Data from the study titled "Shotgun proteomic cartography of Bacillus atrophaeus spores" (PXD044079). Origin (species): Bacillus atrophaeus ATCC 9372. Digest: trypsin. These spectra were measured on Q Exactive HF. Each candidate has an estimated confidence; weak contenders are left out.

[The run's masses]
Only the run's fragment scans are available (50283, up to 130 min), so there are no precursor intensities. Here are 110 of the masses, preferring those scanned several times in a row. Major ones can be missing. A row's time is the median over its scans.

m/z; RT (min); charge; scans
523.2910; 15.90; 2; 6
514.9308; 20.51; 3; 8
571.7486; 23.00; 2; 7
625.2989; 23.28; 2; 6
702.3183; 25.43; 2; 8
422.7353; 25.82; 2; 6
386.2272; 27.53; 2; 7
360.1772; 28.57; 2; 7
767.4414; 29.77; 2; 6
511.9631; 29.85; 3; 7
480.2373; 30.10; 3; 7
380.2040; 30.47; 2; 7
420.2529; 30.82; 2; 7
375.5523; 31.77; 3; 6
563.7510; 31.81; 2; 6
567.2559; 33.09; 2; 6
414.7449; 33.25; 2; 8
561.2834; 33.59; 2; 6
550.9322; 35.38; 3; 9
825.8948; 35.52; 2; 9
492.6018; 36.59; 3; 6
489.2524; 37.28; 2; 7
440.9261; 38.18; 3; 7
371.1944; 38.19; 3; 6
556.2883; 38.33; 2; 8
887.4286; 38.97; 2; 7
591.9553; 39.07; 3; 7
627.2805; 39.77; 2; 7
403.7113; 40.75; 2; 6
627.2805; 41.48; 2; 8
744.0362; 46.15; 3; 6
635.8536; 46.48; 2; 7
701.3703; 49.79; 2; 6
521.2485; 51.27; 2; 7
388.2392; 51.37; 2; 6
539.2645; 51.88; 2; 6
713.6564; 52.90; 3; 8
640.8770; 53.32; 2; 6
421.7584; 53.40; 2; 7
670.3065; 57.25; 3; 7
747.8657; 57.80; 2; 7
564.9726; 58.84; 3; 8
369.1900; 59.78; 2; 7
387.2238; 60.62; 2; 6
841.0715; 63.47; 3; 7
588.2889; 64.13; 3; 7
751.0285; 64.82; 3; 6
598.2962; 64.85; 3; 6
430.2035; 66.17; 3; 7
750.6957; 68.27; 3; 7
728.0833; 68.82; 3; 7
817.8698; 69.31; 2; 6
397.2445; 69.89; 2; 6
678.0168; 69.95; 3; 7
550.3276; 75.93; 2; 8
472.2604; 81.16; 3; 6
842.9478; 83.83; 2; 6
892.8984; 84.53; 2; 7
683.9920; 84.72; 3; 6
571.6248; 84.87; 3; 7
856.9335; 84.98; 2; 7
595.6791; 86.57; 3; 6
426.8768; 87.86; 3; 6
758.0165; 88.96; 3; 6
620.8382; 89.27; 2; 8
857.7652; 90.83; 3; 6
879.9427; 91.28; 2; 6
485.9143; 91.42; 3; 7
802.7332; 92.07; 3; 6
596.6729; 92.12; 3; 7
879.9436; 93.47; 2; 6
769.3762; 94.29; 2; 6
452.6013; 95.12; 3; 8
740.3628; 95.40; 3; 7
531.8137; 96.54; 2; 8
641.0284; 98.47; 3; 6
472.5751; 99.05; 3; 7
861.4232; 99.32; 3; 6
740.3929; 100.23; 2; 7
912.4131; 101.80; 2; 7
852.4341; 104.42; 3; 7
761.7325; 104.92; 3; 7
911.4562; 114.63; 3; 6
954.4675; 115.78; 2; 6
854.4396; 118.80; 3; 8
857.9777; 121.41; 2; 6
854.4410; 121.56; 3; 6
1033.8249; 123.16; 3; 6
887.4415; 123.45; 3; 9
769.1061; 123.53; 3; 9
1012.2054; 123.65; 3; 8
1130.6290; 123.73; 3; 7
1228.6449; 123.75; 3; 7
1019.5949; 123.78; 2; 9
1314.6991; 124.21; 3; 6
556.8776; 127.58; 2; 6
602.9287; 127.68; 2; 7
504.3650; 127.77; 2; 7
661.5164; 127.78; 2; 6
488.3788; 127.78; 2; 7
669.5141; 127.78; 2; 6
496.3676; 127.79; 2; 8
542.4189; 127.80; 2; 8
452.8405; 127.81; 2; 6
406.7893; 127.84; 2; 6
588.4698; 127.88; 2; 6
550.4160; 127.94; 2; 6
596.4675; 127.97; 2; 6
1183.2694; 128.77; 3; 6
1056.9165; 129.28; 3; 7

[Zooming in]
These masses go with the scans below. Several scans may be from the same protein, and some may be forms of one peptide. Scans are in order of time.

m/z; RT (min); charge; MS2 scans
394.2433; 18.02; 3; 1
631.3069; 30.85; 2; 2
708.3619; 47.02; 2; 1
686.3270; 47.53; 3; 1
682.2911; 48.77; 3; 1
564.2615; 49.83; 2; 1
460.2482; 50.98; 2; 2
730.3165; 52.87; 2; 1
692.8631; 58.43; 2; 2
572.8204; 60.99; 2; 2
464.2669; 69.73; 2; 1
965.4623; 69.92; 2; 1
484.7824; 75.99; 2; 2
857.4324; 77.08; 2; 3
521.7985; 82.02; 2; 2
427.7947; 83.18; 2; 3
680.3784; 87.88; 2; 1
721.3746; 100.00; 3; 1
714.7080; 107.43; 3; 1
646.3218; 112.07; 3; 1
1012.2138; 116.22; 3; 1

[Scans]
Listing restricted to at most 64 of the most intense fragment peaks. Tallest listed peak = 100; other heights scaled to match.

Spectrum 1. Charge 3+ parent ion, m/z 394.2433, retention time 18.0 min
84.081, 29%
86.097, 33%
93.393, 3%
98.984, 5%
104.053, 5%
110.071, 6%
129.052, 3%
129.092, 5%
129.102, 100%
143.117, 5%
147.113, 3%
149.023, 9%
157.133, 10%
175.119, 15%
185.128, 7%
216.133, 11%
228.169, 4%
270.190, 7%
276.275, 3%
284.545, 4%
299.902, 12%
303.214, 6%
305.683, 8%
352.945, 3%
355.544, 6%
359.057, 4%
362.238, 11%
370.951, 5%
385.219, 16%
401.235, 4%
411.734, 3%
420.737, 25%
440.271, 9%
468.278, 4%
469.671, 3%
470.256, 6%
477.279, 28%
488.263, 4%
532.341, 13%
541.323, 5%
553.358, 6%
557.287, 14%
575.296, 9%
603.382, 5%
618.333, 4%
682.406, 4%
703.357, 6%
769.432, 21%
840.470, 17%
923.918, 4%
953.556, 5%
Leading candidate: VKLASELHKR
Confidence in the match: 99%
From: UvrABC system protein A (uvrA, A0ABM5M1K5)
Identified fragments:
* 175.119 = y1+
* 303.214 = y2+
* 440.271 = y3+
* 553.358 = y4+
* 682.406 = y5+
* 769.432 = y6+
* 385.219 = y6++
* 840.470 = y7+
* 420.737 = y7++
* 953.556 = y8+
* 477.279 = y8++
* 541.323 = y9++
* 228.169 = b2+
* 411.734 = y7-H2O++
* 468.278 = y8-H2O++
* 305.683 = b6-H2O++
* 157.133 = internal LA-CO
* 185.128 = internal LA
* 84.081 = K-NH3 immonium
* 86.097 = L/I immonium
* 110.071 = H immonium
Probable second peptide in the scan: RLMSSAGISKK [z=3] - y1+ 147.113, b2+ 270.190, y3+ 362.238, b3+ 401.235, b4+ 488.263, y5+ 532.341, b5+ 575.296, y6+ 603.382, b7+ 703.357

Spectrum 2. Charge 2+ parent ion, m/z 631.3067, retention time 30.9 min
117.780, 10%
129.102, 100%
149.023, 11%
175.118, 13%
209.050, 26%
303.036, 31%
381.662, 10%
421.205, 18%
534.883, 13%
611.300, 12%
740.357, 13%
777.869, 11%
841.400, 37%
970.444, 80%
Leading candidate: YKETSSDYIR
Confidence in the match: 90%
From: UvrABC system protein A (uvrA, A0ABM5M1K5)
Identified fragments:
* 175.118 = y1+
* 740.357 = y6+
* 841.400 = y7+
* 970.444 = y8+
* 421.205 = b3+

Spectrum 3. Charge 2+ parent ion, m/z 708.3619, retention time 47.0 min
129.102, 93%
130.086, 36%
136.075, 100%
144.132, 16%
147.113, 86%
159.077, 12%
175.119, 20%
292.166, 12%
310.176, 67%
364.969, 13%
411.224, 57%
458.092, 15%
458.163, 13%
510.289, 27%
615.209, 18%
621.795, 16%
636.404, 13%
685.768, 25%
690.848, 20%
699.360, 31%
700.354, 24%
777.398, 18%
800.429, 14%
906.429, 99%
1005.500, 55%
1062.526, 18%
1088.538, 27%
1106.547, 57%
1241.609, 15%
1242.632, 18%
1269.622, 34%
Leading candidate: YNRETLEVTYK
Confidence in the match: 99%
From: UvrABC system protein A (uvrA, A0ABM5M1K5)
Identified fragments:
* 147.113 = y1+
* 310.176 = y2+
* 411.224 = y3+
* 510.289 = y4+
* 906.429 = b7+
* 1005.500 = b8+
* 1106.547 = b9+
* 1269.622 = b10+
* 129.102 = y1-H2O+
* 130.086 = y1-NH3+
* 292.166 = y2-H2O+
* 1088.538 = b9-H2O+
* 1241.609 = a10+
* 699.360 = precursor-H2O++
* 136.075 = Y immonium

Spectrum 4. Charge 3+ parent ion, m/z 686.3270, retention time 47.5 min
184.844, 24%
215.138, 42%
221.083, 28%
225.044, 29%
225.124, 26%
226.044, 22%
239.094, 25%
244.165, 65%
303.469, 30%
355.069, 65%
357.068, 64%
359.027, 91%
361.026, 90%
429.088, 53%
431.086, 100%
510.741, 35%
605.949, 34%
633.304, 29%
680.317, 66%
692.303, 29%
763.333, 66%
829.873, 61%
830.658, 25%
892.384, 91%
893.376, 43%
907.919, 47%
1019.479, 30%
Leading candidate: ELGVHDADSLKEAC(cam)EQQK
Confidence in the match: 90%
From: DNA-directed DNA polymerase (BATR1942_12055, A0ABN3ZF81)
Identified fragments:
* 692.303 = y5+
* 763.333 = y6+
* 892.384 = y7+
* 510.741 = y8++
* 829.873 = y14++
* 907.919 = y16++
* 225.124 = b2-H2O+
* 633.304 = b6-H2O+
* 1019.479 = b10-H2O+
* 215.138 = a2+
* 680.317 = precursor-H2O+++

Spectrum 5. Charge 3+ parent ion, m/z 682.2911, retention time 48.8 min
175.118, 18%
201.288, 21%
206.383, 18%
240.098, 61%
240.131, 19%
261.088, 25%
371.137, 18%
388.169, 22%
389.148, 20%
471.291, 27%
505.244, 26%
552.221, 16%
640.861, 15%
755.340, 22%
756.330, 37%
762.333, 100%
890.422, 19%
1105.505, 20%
Leading candidate: EQMEQYMSQKPC(cam)PTC(cam)K
Confidence in the match: 90%
From: UvrABC system protein A (uvrA, A0ABM5M1K5)
Identified fragments:
* 505.244 = y4+
* 762.333 = y6+
* 890.422 = y7+
* 1105.505 = y9+
* 389.148 = b3+
* 755.340 = y12-H2O++
* 240.098 = b2-H2O+
* 371.137 = b3-H2O+
* 261.088 = internal ME

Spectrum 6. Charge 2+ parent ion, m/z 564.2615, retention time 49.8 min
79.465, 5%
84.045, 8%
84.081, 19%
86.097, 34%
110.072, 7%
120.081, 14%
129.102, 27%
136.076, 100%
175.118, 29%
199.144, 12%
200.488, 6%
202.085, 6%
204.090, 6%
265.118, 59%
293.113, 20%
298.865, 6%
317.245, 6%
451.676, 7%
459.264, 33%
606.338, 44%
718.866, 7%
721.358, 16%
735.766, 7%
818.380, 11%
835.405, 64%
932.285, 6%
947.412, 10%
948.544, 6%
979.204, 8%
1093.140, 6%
Leading candidate: YENDFGQVR
Confidence in the match: 99%
From: UvrABC system protein A (uvrA, A0ABM5M1K5)
Identified fragments:
* 175.118 = y1+
* 459.264 = y4+
* 606.338 = y5+
* 721.358 = y6+
* 835.405 = y7+
* 293.113 = b2+
* 818.380 = y7-NH3+
* 947.412 = y8-NH3+
* 265.118 = a2+
* 84.045 = E-H2O immonium
* 120.081 = F immonium
* 136.076 = Y immonium

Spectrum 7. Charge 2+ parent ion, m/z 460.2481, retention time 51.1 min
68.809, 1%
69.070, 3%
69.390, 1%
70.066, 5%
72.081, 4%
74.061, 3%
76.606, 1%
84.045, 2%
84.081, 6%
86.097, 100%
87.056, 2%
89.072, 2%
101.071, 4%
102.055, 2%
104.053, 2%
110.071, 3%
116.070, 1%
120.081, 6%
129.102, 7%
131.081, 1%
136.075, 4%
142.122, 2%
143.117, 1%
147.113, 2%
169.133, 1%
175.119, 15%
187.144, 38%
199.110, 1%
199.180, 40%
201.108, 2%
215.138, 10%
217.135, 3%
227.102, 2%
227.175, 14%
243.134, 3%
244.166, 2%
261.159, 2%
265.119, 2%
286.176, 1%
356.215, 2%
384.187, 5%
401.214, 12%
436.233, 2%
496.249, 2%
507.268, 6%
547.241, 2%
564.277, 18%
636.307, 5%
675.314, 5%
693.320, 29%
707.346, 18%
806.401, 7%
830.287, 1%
Leading candidate: ILEYPER
Confidence in the match: 99%
From: UvrABC system protein A (uvrA, A0ABM5M1K5)
Identified fragments:
* 175.119 = y1+
* 401.214 = y3+
* 564.277 = y4+
* 693.320 = y5+
* 806.401 = y6+
* 227.175 = b2+
* 356.215 = b3+
* 384.187 = y3-NH3+
* 675.314 = y5-H2O+
* 199.180 = a2+
* 199.110 = internal PE-CO
* 215.138 = internal LE-CO
* 227.102 = internal PE
* 243.134 = internal LE
* 70.066 = P immonium
* 84.045 = E-H2O immonium
* 86.097 = L/I immonium
* 102.055 = E immonium
* 136.075 = Y immonium

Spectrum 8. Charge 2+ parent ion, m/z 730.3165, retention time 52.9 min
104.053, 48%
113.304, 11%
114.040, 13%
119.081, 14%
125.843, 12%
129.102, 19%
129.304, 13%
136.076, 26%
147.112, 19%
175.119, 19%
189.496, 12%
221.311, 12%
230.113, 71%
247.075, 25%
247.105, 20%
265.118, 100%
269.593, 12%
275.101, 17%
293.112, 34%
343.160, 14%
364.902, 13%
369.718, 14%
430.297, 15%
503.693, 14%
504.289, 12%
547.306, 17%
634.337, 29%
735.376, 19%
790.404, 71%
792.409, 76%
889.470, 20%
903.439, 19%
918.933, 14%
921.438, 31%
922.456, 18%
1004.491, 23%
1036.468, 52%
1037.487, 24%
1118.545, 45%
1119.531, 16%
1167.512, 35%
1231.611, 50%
Leading candidate: EYMDEGTSGTLEK
Confidence in the match: 99%
From: DNA-directed DNA polymerase (BATR1942_12055, A0ABN3ZF81)
Identified fragments:
* 147.112 = y1+
* 547.306 = y5+
* 634.337 = y6+
* 735.376 = y7+
* 792.409 = y8+
* 921.438 = y9+
* 1036.468 = y10+
* 1167.512 = y11+
* 293.112 = b2+
* 129.102 = y1-H2O+
* 903.439 = y9-H2O+
* 275.101 = b2-H2O+
* 265.118 = a2+
* 247.075 = internal MD
* 104.053 = M immonium
* 136.076 = Y immonium
Probable second peptide in the scan: TQLNDVTGQTVER [z=2] - y1+ 175.119, b2+ 230.113, y7+ 790.404, y8+ 889.470, y9+ 1004.491, y10+ 1118.545

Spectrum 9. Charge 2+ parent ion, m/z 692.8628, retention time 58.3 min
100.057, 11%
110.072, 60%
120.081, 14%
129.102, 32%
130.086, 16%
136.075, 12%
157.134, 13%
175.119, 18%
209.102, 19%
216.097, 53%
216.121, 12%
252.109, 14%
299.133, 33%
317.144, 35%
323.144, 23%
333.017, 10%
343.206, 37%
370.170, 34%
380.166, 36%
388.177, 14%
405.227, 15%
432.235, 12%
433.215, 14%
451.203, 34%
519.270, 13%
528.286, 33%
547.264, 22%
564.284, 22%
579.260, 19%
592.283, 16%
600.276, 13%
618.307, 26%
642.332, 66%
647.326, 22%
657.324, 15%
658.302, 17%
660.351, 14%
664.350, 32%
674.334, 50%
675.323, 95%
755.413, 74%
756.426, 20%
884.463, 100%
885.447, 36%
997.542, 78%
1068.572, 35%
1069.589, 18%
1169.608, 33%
Leading candidate: TNTALELNANPAR
Confidence in the match: 99%
From: DNA-directed DNA polymerase (BATR1942_12055, A0ABN3ZF81)
Identified fragments:
* 175.119 = y1+
* 343.206 = y3+
* 528.286 = y5+
* 642.332 = y6+
* 755.413 = y7+
* 884.463 = y8+
* 997.542 = y9+
* 1068.572 = y10+
* 1169.608 = y11+
* 216.097 = b2+
* 317.144 = b3+
* 388.177 = b4+
* 299.133 = b3-H2O+
* 370.170 = b4-H2O+

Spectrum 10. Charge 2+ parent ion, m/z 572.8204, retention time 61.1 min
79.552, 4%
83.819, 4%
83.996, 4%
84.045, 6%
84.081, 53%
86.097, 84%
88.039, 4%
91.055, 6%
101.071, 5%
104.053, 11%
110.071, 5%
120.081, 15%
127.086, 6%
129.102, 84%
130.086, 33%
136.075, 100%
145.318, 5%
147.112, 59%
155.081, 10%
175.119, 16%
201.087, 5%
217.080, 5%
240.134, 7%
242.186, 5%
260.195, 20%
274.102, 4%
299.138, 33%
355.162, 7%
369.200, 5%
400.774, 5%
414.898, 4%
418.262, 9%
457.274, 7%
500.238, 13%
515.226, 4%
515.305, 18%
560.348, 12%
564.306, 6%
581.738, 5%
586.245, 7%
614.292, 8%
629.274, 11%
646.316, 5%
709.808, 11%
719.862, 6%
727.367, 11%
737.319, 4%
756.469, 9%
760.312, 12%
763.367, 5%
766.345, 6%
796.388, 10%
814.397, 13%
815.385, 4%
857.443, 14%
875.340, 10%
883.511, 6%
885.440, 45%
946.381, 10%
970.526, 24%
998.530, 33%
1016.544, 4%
Leading candidate: DNDRLISALK
Confidence in the match: 99%
From: UvrABC system protein A (uvrA, A0ABM5M1K5)
Identified fragments:
* 147.112 = y1+
* 260.195 = y2+
* 418.262 = y4+
* 400.774 = y7++
* 515.305 = y9++
* 614.292 = b5+
* 727.367 = b6+
* 814.397 = b7+
* 885.440 = b8+
* 998.530 = b9+
* 129.102 = y1-H2O+
* 130.086 = y1-NH3+
* 242.186 = y2-H2O+
* 299.138 = b5-NH3++
* 796.388 = b7-H2O+
* 88.039 = a1+
* 857.443 = a8+
* 970.526 = a9+
* 564.306 = precursor-NH3++
* 84.081 = K-NH3 immonium
* 86.097 = L/I immonium

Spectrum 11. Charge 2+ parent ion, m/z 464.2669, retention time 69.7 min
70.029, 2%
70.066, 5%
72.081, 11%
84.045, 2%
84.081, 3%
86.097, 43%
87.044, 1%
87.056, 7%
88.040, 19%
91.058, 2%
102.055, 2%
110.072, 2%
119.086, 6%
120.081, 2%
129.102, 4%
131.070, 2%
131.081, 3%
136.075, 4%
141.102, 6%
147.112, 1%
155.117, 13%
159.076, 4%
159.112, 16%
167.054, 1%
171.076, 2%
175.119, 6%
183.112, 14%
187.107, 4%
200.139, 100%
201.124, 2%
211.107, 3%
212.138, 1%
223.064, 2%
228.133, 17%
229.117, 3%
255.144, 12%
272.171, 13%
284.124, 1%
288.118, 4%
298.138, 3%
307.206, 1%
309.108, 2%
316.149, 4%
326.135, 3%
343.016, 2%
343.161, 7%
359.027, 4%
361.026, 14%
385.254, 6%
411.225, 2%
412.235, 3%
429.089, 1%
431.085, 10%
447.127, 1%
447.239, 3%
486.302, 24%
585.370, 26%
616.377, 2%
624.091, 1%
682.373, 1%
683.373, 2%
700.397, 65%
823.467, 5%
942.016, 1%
Leading candidate: NIDVTIPR
Confidence in the match: 99%
From: UvrABC system protein A (uvrA, A0ABM5M1K5)
Identified fragments:
* 175.119 = y1+
* 272.171 = y2+
* 385.254 = y3+
* 486.302 = y4+
* 585.370 = y5+
* 700.397 = y6+
* 228.133 = b2+
* 343.161 = b3+
* 255.144 = y2-NH3+
* 683.373 = y6-NH3+
* 211.107 = b2-NH3+
* 326.135 = b3-NH3+
* 87.056 = a1+
* 200.139 = a2+
* 183.112 = internal VT-H2O
* 201.124 = internal VT
* 229.117 = internal ID
* 298.138 = internal DVT-H2O
* 316.149 = internal DVT
* 70.066 = P immonium
* 72.081 = V immonium
* 86.097 = L/I immonium
* 88.040 = D immonium

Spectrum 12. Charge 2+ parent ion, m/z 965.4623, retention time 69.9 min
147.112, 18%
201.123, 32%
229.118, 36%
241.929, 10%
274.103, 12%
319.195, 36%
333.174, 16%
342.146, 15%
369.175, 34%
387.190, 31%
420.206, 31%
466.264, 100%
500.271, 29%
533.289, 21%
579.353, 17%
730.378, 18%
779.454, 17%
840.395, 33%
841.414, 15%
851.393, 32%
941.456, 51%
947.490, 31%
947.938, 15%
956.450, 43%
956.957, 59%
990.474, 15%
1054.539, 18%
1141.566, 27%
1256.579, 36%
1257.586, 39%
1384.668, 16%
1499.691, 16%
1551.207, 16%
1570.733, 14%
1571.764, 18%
Leading candidate: EVMADKDSLTGSYLSGEK
Confidence in the match: 99%
From: UvrABC system protein A (uvrA, A0ABM5M1K5)
Identified fragments:
* 147.112 = y1+
* 333.174 = y3+
* 420.206 = y4+
* 533.289 = y5+
* 840.395 = y8+
* 941.456 = y9+
* 1054.539 = y10+
* 1141.566 = y11+
* 1256.579 = y12+
* 1384.668 = y13+
* 1499.691 = y14+
* 1570.733 = y15+
* 851.393 = y16++
* 229.118 = b2+
* 342.146 = b3-H2O+
* 201.123 = a2+
* 956.450 = precursor-H2O++
* 956.957 = precursor-NH3++
* 274.103 = internal SGE
* 1257.586 = y12+ isotope

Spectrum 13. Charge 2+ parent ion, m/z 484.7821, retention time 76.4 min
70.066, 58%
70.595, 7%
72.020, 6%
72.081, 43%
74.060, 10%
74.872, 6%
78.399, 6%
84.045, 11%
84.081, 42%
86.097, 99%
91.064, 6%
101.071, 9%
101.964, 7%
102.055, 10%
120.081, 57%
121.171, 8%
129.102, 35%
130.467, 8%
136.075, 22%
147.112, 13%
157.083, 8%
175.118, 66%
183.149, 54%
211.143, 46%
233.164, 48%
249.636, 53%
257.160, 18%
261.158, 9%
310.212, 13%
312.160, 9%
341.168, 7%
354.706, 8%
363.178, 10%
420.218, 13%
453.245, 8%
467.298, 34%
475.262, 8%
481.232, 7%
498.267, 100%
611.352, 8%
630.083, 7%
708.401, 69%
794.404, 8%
Leading candidate: FIPLPPER
Confidence in the match: 95%
From: UvrABC system protein A (uvrA, A0ABM5M1K5)
Identified fragments:
* 175.118 = y1+
* 498.267 = y4+
* 249.636 = y4++
* 611.352 = y5+
* 708.401 = y6+
* 354.706 = y6++
* 261.158 = b2+
* 481.232 = y4-NH3+
* 233.164 = a2+
* 183.149 = internal IP-CO
* 211.143 = internal IP
* 70.066 = P immonium
* 84.045 = E-H2O immonium
* 86.097 = L/I immonium
* 102.055 = E immonium
* 120.081 = F immonium

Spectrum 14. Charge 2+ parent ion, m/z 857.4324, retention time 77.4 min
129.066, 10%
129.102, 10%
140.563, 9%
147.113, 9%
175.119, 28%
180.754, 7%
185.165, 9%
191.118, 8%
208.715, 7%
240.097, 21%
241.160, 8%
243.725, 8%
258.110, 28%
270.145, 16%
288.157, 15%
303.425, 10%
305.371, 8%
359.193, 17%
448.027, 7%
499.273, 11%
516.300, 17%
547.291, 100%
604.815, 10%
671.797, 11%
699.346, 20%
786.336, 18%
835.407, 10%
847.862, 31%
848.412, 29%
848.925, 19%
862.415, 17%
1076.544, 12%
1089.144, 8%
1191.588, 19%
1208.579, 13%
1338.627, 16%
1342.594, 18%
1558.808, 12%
Leading candidate: SSLAFDTIYAEGQRR
Confidence in the match: 99%
From: UvrABC system protein A (uvrA, A0ABM5M1K5)
Identified fragments:
* 175.119 = y1+
* 516.300 = y4+
* 547.291 = y9++
* 288.157 = b3+
* 359.193 = b4+
* 835.407 = b8+
* 499.273 = y4-NH3+
* 699.346 = y6-NH3+
* 862.415 = y7-NH3+
* 1076.544 = y9-NH3+
* 1191.588 = y10-NH3+
* 1338.627 = y11-NH3+
* 270.145 = b3-H2O+
* 848.925 = precursor-NH3++
* 240.097 = internal AEG-H2O
* 258.110 = internal AEG

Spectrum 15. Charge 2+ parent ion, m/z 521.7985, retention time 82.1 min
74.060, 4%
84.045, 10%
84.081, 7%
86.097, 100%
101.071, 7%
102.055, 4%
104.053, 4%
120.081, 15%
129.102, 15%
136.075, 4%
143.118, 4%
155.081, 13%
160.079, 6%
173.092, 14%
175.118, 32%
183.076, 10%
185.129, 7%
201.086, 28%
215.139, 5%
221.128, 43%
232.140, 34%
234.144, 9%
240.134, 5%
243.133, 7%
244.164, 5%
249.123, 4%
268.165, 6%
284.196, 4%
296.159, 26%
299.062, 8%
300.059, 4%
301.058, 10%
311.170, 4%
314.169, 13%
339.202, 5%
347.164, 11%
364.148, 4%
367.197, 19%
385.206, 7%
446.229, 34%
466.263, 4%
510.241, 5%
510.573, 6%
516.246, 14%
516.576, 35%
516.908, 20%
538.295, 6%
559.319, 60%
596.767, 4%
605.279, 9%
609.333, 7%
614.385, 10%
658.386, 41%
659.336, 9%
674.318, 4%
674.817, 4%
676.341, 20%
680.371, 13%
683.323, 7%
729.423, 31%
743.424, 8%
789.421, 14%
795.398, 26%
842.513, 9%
Leading candidate: EALAVLVDGR
Confidence in the match: 99%
From: UvrABC system protein A (uvrA, A0ABM5M1K5)
Identified fragments:
* 175.118 = y1+
* 232.140 = y2+
* 347.164 = y3+
* 446.229 = y4+
* 559.319 = y5+
* 658.386 = y6+
* 729.423 = y7+
* 842.513 = y8+
* 201.086 = b2+
* 314.169 = b3+
* 385.206 = b4+
* 183.076 = b2-H2O+
* 296.159 = b3-H2O+
* 367.197 = b4-H2O+
* 466.263 = b5-H2O+
* 102.055 = a1+
* 173.092 = a2+
* 185.129 = internal AL
* 284.196 = internal LAV
* 84.045 = E-H2O immonium
* 86.097 = L/I immonium

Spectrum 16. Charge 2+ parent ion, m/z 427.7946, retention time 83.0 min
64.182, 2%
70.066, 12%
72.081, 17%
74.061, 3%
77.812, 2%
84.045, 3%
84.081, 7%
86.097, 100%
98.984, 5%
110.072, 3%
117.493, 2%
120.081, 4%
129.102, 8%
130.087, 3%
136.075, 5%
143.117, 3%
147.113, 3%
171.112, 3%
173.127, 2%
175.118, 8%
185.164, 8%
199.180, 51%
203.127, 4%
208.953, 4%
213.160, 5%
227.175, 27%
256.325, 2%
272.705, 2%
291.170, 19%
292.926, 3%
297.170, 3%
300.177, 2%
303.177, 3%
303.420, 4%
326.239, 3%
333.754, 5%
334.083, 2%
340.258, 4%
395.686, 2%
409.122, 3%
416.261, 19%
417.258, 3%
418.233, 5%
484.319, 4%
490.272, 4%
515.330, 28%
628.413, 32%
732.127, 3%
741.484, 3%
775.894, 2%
Leading candidate: LLIVLQR
Confidence in the match: 99%
From: UvrABC system protein A (uvrA, A0ABM5M1K5)
Identified fragments:
* 175.118 = y1+
* 303.177 = y2+
* 416.261 = y3+
* 515.330 = y4+
* 628.413 = y5+
* 227.175 = b2+
* 340.258 = b3+
* 199.180 = a2+
* 185.164 = internal IV-CO
* 213.160 = internal IV
* 72.081 = V immonium
* 84.045 = Q-NH3 immonium
* 86.097 = L/I immonium

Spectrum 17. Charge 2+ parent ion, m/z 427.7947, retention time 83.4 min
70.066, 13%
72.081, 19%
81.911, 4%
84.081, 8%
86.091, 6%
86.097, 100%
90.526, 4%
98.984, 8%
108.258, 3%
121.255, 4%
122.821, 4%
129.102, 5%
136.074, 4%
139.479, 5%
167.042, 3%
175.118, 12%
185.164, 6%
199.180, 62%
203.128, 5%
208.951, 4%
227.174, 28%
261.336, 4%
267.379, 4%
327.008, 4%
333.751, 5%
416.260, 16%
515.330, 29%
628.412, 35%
The same precursor as scan 16 and at about the same time. Shared peaks include scan 16's b2+, y1+, y3+, y4+ and y5+.
Leading candidate: LLIVLQR
Confidence in the match: 99%
From: UvrABC system protein A (uvrA, A0ABM5M1K5)
Identified fragments:
* 175.118 = y1+
* 416.260 = y3+
* 515.330 = y4+
* 628.412 = y5+
* 227.174 = b2+
* 199.180 = a2+
* 72.081 = V immonium
* 86.097 = L/I immonium

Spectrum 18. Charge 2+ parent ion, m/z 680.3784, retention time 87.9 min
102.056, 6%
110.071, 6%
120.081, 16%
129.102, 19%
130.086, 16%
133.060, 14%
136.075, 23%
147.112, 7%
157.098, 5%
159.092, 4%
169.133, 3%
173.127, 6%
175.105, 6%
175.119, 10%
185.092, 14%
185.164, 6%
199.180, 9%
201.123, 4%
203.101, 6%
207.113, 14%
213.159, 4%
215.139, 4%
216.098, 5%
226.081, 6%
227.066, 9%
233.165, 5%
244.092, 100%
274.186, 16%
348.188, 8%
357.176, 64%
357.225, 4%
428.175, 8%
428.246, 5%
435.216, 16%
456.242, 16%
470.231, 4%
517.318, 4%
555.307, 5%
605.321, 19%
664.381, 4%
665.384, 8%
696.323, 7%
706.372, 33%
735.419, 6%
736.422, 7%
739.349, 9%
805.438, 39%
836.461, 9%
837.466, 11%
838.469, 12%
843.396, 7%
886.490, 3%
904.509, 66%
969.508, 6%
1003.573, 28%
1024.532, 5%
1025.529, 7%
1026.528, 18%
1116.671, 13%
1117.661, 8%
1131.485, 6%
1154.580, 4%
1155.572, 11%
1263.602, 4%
Leading candidate: DQLVVVTGLSGSGK
Confidence in the match: 99%
From: UvrABC system protein A (uvrA, A0ABM5M1K5)
Identified fragments:
* 147.112 = y1+
* 348.188 = y4+
* 435.216 = y5+
* 605.321 = y7+
* 706.372 = y8+
* 805.438 = y9+
* 904.509 = y10+
* 1003.573 = y11+
* 1116.671 = y12+
* 244.092 = b2+
* 357.176 = b3+
* 456.242 = b4+
* 555.307 = b5+
* 129.102 = y1-H2O+
* 130.086 = y1-NH3+
* 886.490 = y10-H2O+
* 226.081 = b2-H2O+
* 227.066 = b2-NH3+
* 216.098 = a2+
* 428.246 = a4+
* 173.127 = internal VT-CO
* 185.164 = internal LV-CO
* 201.123 = internal VT
* 213.159 = internal LV

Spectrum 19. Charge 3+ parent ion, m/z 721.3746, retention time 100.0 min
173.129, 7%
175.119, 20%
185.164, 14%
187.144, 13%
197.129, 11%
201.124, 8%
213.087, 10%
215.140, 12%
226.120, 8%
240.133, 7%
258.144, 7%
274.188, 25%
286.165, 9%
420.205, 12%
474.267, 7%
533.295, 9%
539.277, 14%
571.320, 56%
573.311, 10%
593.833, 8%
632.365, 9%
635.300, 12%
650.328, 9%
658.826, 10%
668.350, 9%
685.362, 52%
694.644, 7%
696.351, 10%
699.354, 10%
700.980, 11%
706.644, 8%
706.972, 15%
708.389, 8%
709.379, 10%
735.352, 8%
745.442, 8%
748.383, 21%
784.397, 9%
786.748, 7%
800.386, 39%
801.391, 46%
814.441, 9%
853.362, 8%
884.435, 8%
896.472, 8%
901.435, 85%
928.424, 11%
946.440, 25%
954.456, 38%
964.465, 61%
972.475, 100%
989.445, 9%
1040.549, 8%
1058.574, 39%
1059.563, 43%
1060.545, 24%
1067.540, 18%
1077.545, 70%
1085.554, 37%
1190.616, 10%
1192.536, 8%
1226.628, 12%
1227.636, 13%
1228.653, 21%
Leading candidate: ETVKDLDYIIATDNPAEVR
Confidence in the match: 99%
From: DNA-directed DNA polymerase (BATR1942_12055, A0ABN3ZF81)
Identified fragments:
* 175.119 = y1+
* 274.188 = y2+
* 474.267 = y4+
* 571.320 = y5+
* 286.165 = y5++
* 685.362 = y6+
* 800.386 = y7+
* 901.435 = y8+
* 972.475 = y9+
* 1085.554 = y10+
* 801.391 = b7+
* 964.465 = b8+
* 1077.545 = b9+
* 539.277 = b9++
* 954.456 = y9-H2O+
* 1067.540 = y10-H2O+
* 213.087 = b2-H2O+
* 173.129 = internal TV-CO
* 201.124 = internal TV

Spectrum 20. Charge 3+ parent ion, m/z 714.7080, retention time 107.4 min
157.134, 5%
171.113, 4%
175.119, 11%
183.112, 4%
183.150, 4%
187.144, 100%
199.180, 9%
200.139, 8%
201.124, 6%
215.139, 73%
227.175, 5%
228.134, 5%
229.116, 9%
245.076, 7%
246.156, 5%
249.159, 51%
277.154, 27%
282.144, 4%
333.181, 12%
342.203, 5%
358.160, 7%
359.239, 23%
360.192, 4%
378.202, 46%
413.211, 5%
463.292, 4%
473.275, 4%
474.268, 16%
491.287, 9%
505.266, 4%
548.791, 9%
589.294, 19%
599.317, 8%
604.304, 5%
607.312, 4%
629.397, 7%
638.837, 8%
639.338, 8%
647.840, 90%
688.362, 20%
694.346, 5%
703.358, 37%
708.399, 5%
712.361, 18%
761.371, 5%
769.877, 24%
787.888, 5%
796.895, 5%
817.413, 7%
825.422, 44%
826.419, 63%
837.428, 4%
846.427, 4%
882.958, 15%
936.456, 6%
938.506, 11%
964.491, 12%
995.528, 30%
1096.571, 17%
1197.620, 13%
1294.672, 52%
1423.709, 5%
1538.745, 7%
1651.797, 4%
Leading candidate: TLYILDEPTTGLHVDDIAR
Confidence in the match: 99%
From: UvrABC system protein A (uvrA, A0ABM5M1K5)
Identified fragments:
* 175.119 = y1+
* 246.156 = y2+
* 359.239 = y3+
* 474.268 = y4+
* 589.294 = y5+
* 688.362 = y6+
* 825.422 = y7+
* 413.211 = y7++
* 938.506 = y8+
* 995.528 = y9+
* 1096.571 = y10+
* 548.791 = y10++
* 1197.620 = y11+
* 599.317 = y11++
* 1294.672 = y12+
* 647.840 = y12++
* 1423.709 = y13+
* 712.361 = y13++
* 1538.745 = y14+
* 769.877 = y14++
* 826.419 = y15++
* 882.958 = y16++
* 964.491 = y17++
* 215.139 = b2+
* 378.202 = b3+
* 491.287 = b4+
* 638.837 = y12-H2O++
* 703.358 = y13-H2O++
* 817.413 = y15-H2O++
* 360.192 = b3-H2O+
* 473.275 = b4-H2O+
* 187.144 = a2+
* 463.292 = a4+
* 171.113 = internal GL
* 199.180 = internal IL-CO
* 201.124 = internal LD-CO
* 227.175 = internal IL
* 229.116 = internal LD
* 245.076 = internal DE
* 249.159 = internal LY-CO
* 277.154 = internal LY
* 342.203 = internal ILD
* 358.160 = internal LDE
* 505.266 = internal YILD
* 639.338 = y12-H2O++ isotope

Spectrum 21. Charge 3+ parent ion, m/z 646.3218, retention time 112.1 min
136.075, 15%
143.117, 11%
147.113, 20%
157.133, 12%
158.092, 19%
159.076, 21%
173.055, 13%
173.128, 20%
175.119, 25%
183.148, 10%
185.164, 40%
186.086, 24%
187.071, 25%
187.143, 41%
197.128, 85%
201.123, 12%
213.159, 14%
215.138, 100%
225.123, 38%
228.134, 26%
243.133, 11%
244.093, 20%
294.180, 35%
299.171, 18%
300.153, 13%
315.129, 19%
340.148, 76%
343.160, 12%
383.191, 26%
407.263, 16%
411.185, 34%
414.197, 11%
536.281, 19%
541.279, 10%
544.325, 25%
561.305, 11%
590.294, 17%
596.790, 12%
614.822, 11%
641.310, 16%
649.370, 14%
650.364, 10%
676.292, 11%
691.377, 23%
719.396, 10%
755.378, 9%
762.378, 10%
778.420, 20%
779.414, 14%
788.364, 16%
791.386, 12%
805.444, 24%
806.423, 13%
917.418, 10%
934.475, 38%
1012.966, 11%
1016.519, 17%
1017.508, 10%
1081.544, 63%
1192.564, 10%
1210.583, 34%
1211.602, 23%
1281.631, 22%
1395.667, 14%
Leading candidate: EIDALNAEFENFHIFK
Confidence in the match: 99%
From: DNA-directed DNA polymerase (BATR1942_12055, A0ABN3ZF81)
Identified fragments:
* 147.113 = y1+
* 294.180 = y2+
* 407.263 = y3+
* 544.325 = y4+
* 805.444 = y6+
* 934.475 = y7+
* 1081.544 = y8+
* 541.279 = y8++
* 1210.583 = y9+
* 1281.631 = y10+
* 641.310 = y10++
* 1395.667 = y11+
* 243.133 = b2+
* 1192.564 = y9-H2O+
* 596.790 = y9-H2O++
* 225.123 = b2-H2O+
* 340.148 = b3-H2O+
* 411.185 = b4-H2O+
* 215.138 = a2+
* 158.092 = internal NA-CO
* 159.076 = internal DA-CO
* 186.086 = internal NA
* 187.071 = internal DA
* 228.134 = internal LN
* 244.093 = internal EN
* 299.171 = internal ALN
* 300.153 = internal IDA
* 315.129 = internal NAE
* 414.197 = internal DALN

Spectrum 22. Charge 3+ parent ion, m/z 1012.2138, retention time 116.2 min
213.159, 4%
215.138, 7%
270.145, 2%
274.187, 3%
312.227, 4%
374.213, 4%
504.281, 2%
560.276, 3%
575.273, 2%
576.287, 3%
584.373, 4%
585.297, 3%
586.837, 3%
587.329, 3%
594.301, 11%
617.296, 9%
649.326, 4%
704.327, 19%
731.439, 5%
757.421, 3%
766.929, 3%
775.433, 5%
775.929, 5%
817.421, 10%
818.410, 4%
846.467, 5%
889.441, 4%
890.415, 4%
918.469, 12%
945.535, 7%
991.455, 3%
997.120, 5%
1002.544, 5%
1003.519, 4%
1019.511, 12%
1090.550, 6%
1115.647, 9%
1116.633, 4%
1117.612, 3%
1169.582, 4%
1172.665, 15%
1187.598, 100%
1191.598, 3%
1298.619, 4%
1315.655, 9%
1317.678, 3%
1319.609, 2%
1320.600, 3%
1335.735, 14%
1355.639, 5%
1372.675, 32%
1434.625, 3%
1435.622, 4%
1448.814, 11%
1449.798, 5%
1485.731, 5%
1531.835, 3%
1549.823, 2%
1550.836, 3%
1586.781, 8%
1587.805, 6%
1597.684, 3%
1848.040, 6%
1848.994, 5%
Leading candidate: KLQTLFDVGLGYITLGQPATTLSGGEAQR
Confidence in the match: 99%
From: UvrABC system protein A (uvrA, A0ABM5M1K5)
Identified fragments:
* 374.213 = y3+
* 560.276 = y5+
* 617.296 = y6+
* 704.327 = y7+
* 817.421 = y8+
* 918.469 = y9+
* 1019.511 = y10+
* 1090.550 = y11+
* 1187.598 = y12+
* 594.301 = y12++
* 1315.655 = y13+
* 1372.675 = y14+
* 584.373 = b5+
* 731.439 = b6+
* 846.467 = b7+
* 945.535 = b8+
* 1002.544 = b9+
* 1115.647 = b10+
* 1172.665 = b11+
* 586.837 = b11++
* 1335.735 = b12+
* 1448.814 = b13+
* 775.433 = b14++
* 1848.040 = b17+
* 1169.582 = y12-H2O+
* 585.297 = y12-H2O++
* 1298.619 = y13-NH3+
* 649.326 = y13-H2O++
* 1355.639 = y14-NH3+
* 1531.835 = b14-H2O+
* 766.929 = b14-NH3++
* 215.138 = internal TL
* 270.145 = internal PAT
* 775.929 = b14++ isotope

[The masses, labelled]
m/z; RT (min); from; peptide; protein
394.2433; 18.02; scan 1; VKLASELHKR; uvrA
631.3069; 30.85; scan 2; YKETSSDYIR; uvrA
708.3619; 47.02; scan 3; YNRETLEVTYK; uvrA
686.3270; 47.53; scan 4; ELGVHDADSLKEAC(cam)EQQK; DNA-directed DNA polymerase (A0ABN3ZF81)
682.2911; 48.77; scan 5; EQMEQYMSQKPC(cam)PTC(cam)K; uvrA
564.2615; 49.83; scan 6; YENDFGQVR; uvrA
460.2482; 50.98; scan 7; ILEYPER; uvrA
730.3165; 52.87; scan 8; EYMDEGTSGTLEK; DNA-directed DNA polymerase (A0ABN3ZF81)
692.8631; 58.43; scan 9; TNTALELNANPAR; DNA-directed DNA polymerase (A0ABN3ZF81)
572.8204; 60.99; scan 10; DNDRLISALK; uvrA
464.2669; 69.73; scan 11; NIDVTIPR; uvrA
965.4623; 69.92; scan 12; EVMADKDSLTGSYLSGEK; uvrA
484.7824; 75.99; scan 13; FIPLPPER; uvrA
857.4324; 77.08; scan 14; SSLAFDTIYAEGQRR; uvrA
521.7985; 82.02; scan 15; EALAVLVDGR; uvrA
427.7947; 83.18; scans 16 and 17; LLIVLQR; uvrA
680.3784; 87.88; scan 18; DQLVVVTGLSGSGK; uvrA
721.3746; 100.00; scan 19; ETVKDLDYIIATDNPAEVR; DNA-directed DNA polymerase (A0ABN3ZF81)
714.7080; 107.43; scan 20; TLYILDEPTTGLHVDDIAR; uvrA
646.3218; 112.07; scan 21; EIDALNAEFENFHIFK; DNA-directed DNA polymerase (A0ABN3ZF81)
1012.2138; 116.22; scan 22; KLQTLFDVGLGYITLGQPATTLSGGEAQR; uvrA

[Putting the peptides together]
- Scans 1, 2, 3, 5, 6, 7, 10, 11, 12, 13, 14, 15, 16, 17, 18, 20 and 22: 16 peptides of UvrABC system protein A (uvrA, A0ABM5M1K5). These scans cover residues 18-54, 141-147, 360-368, 385-410, 417-426, 523-532, 579-604, 769-779, 807-845 and 850-875 of its 957 residues.
- Scans 4, 8, 9, 19 and 21: 5 peptides of DNA-directed DNA polymerase (BATR1942_12055, A0ABN3ZF81). These scans cover residues 66-78, 107-124, 189-207, 392-407 and 491-503 of its 570 residues.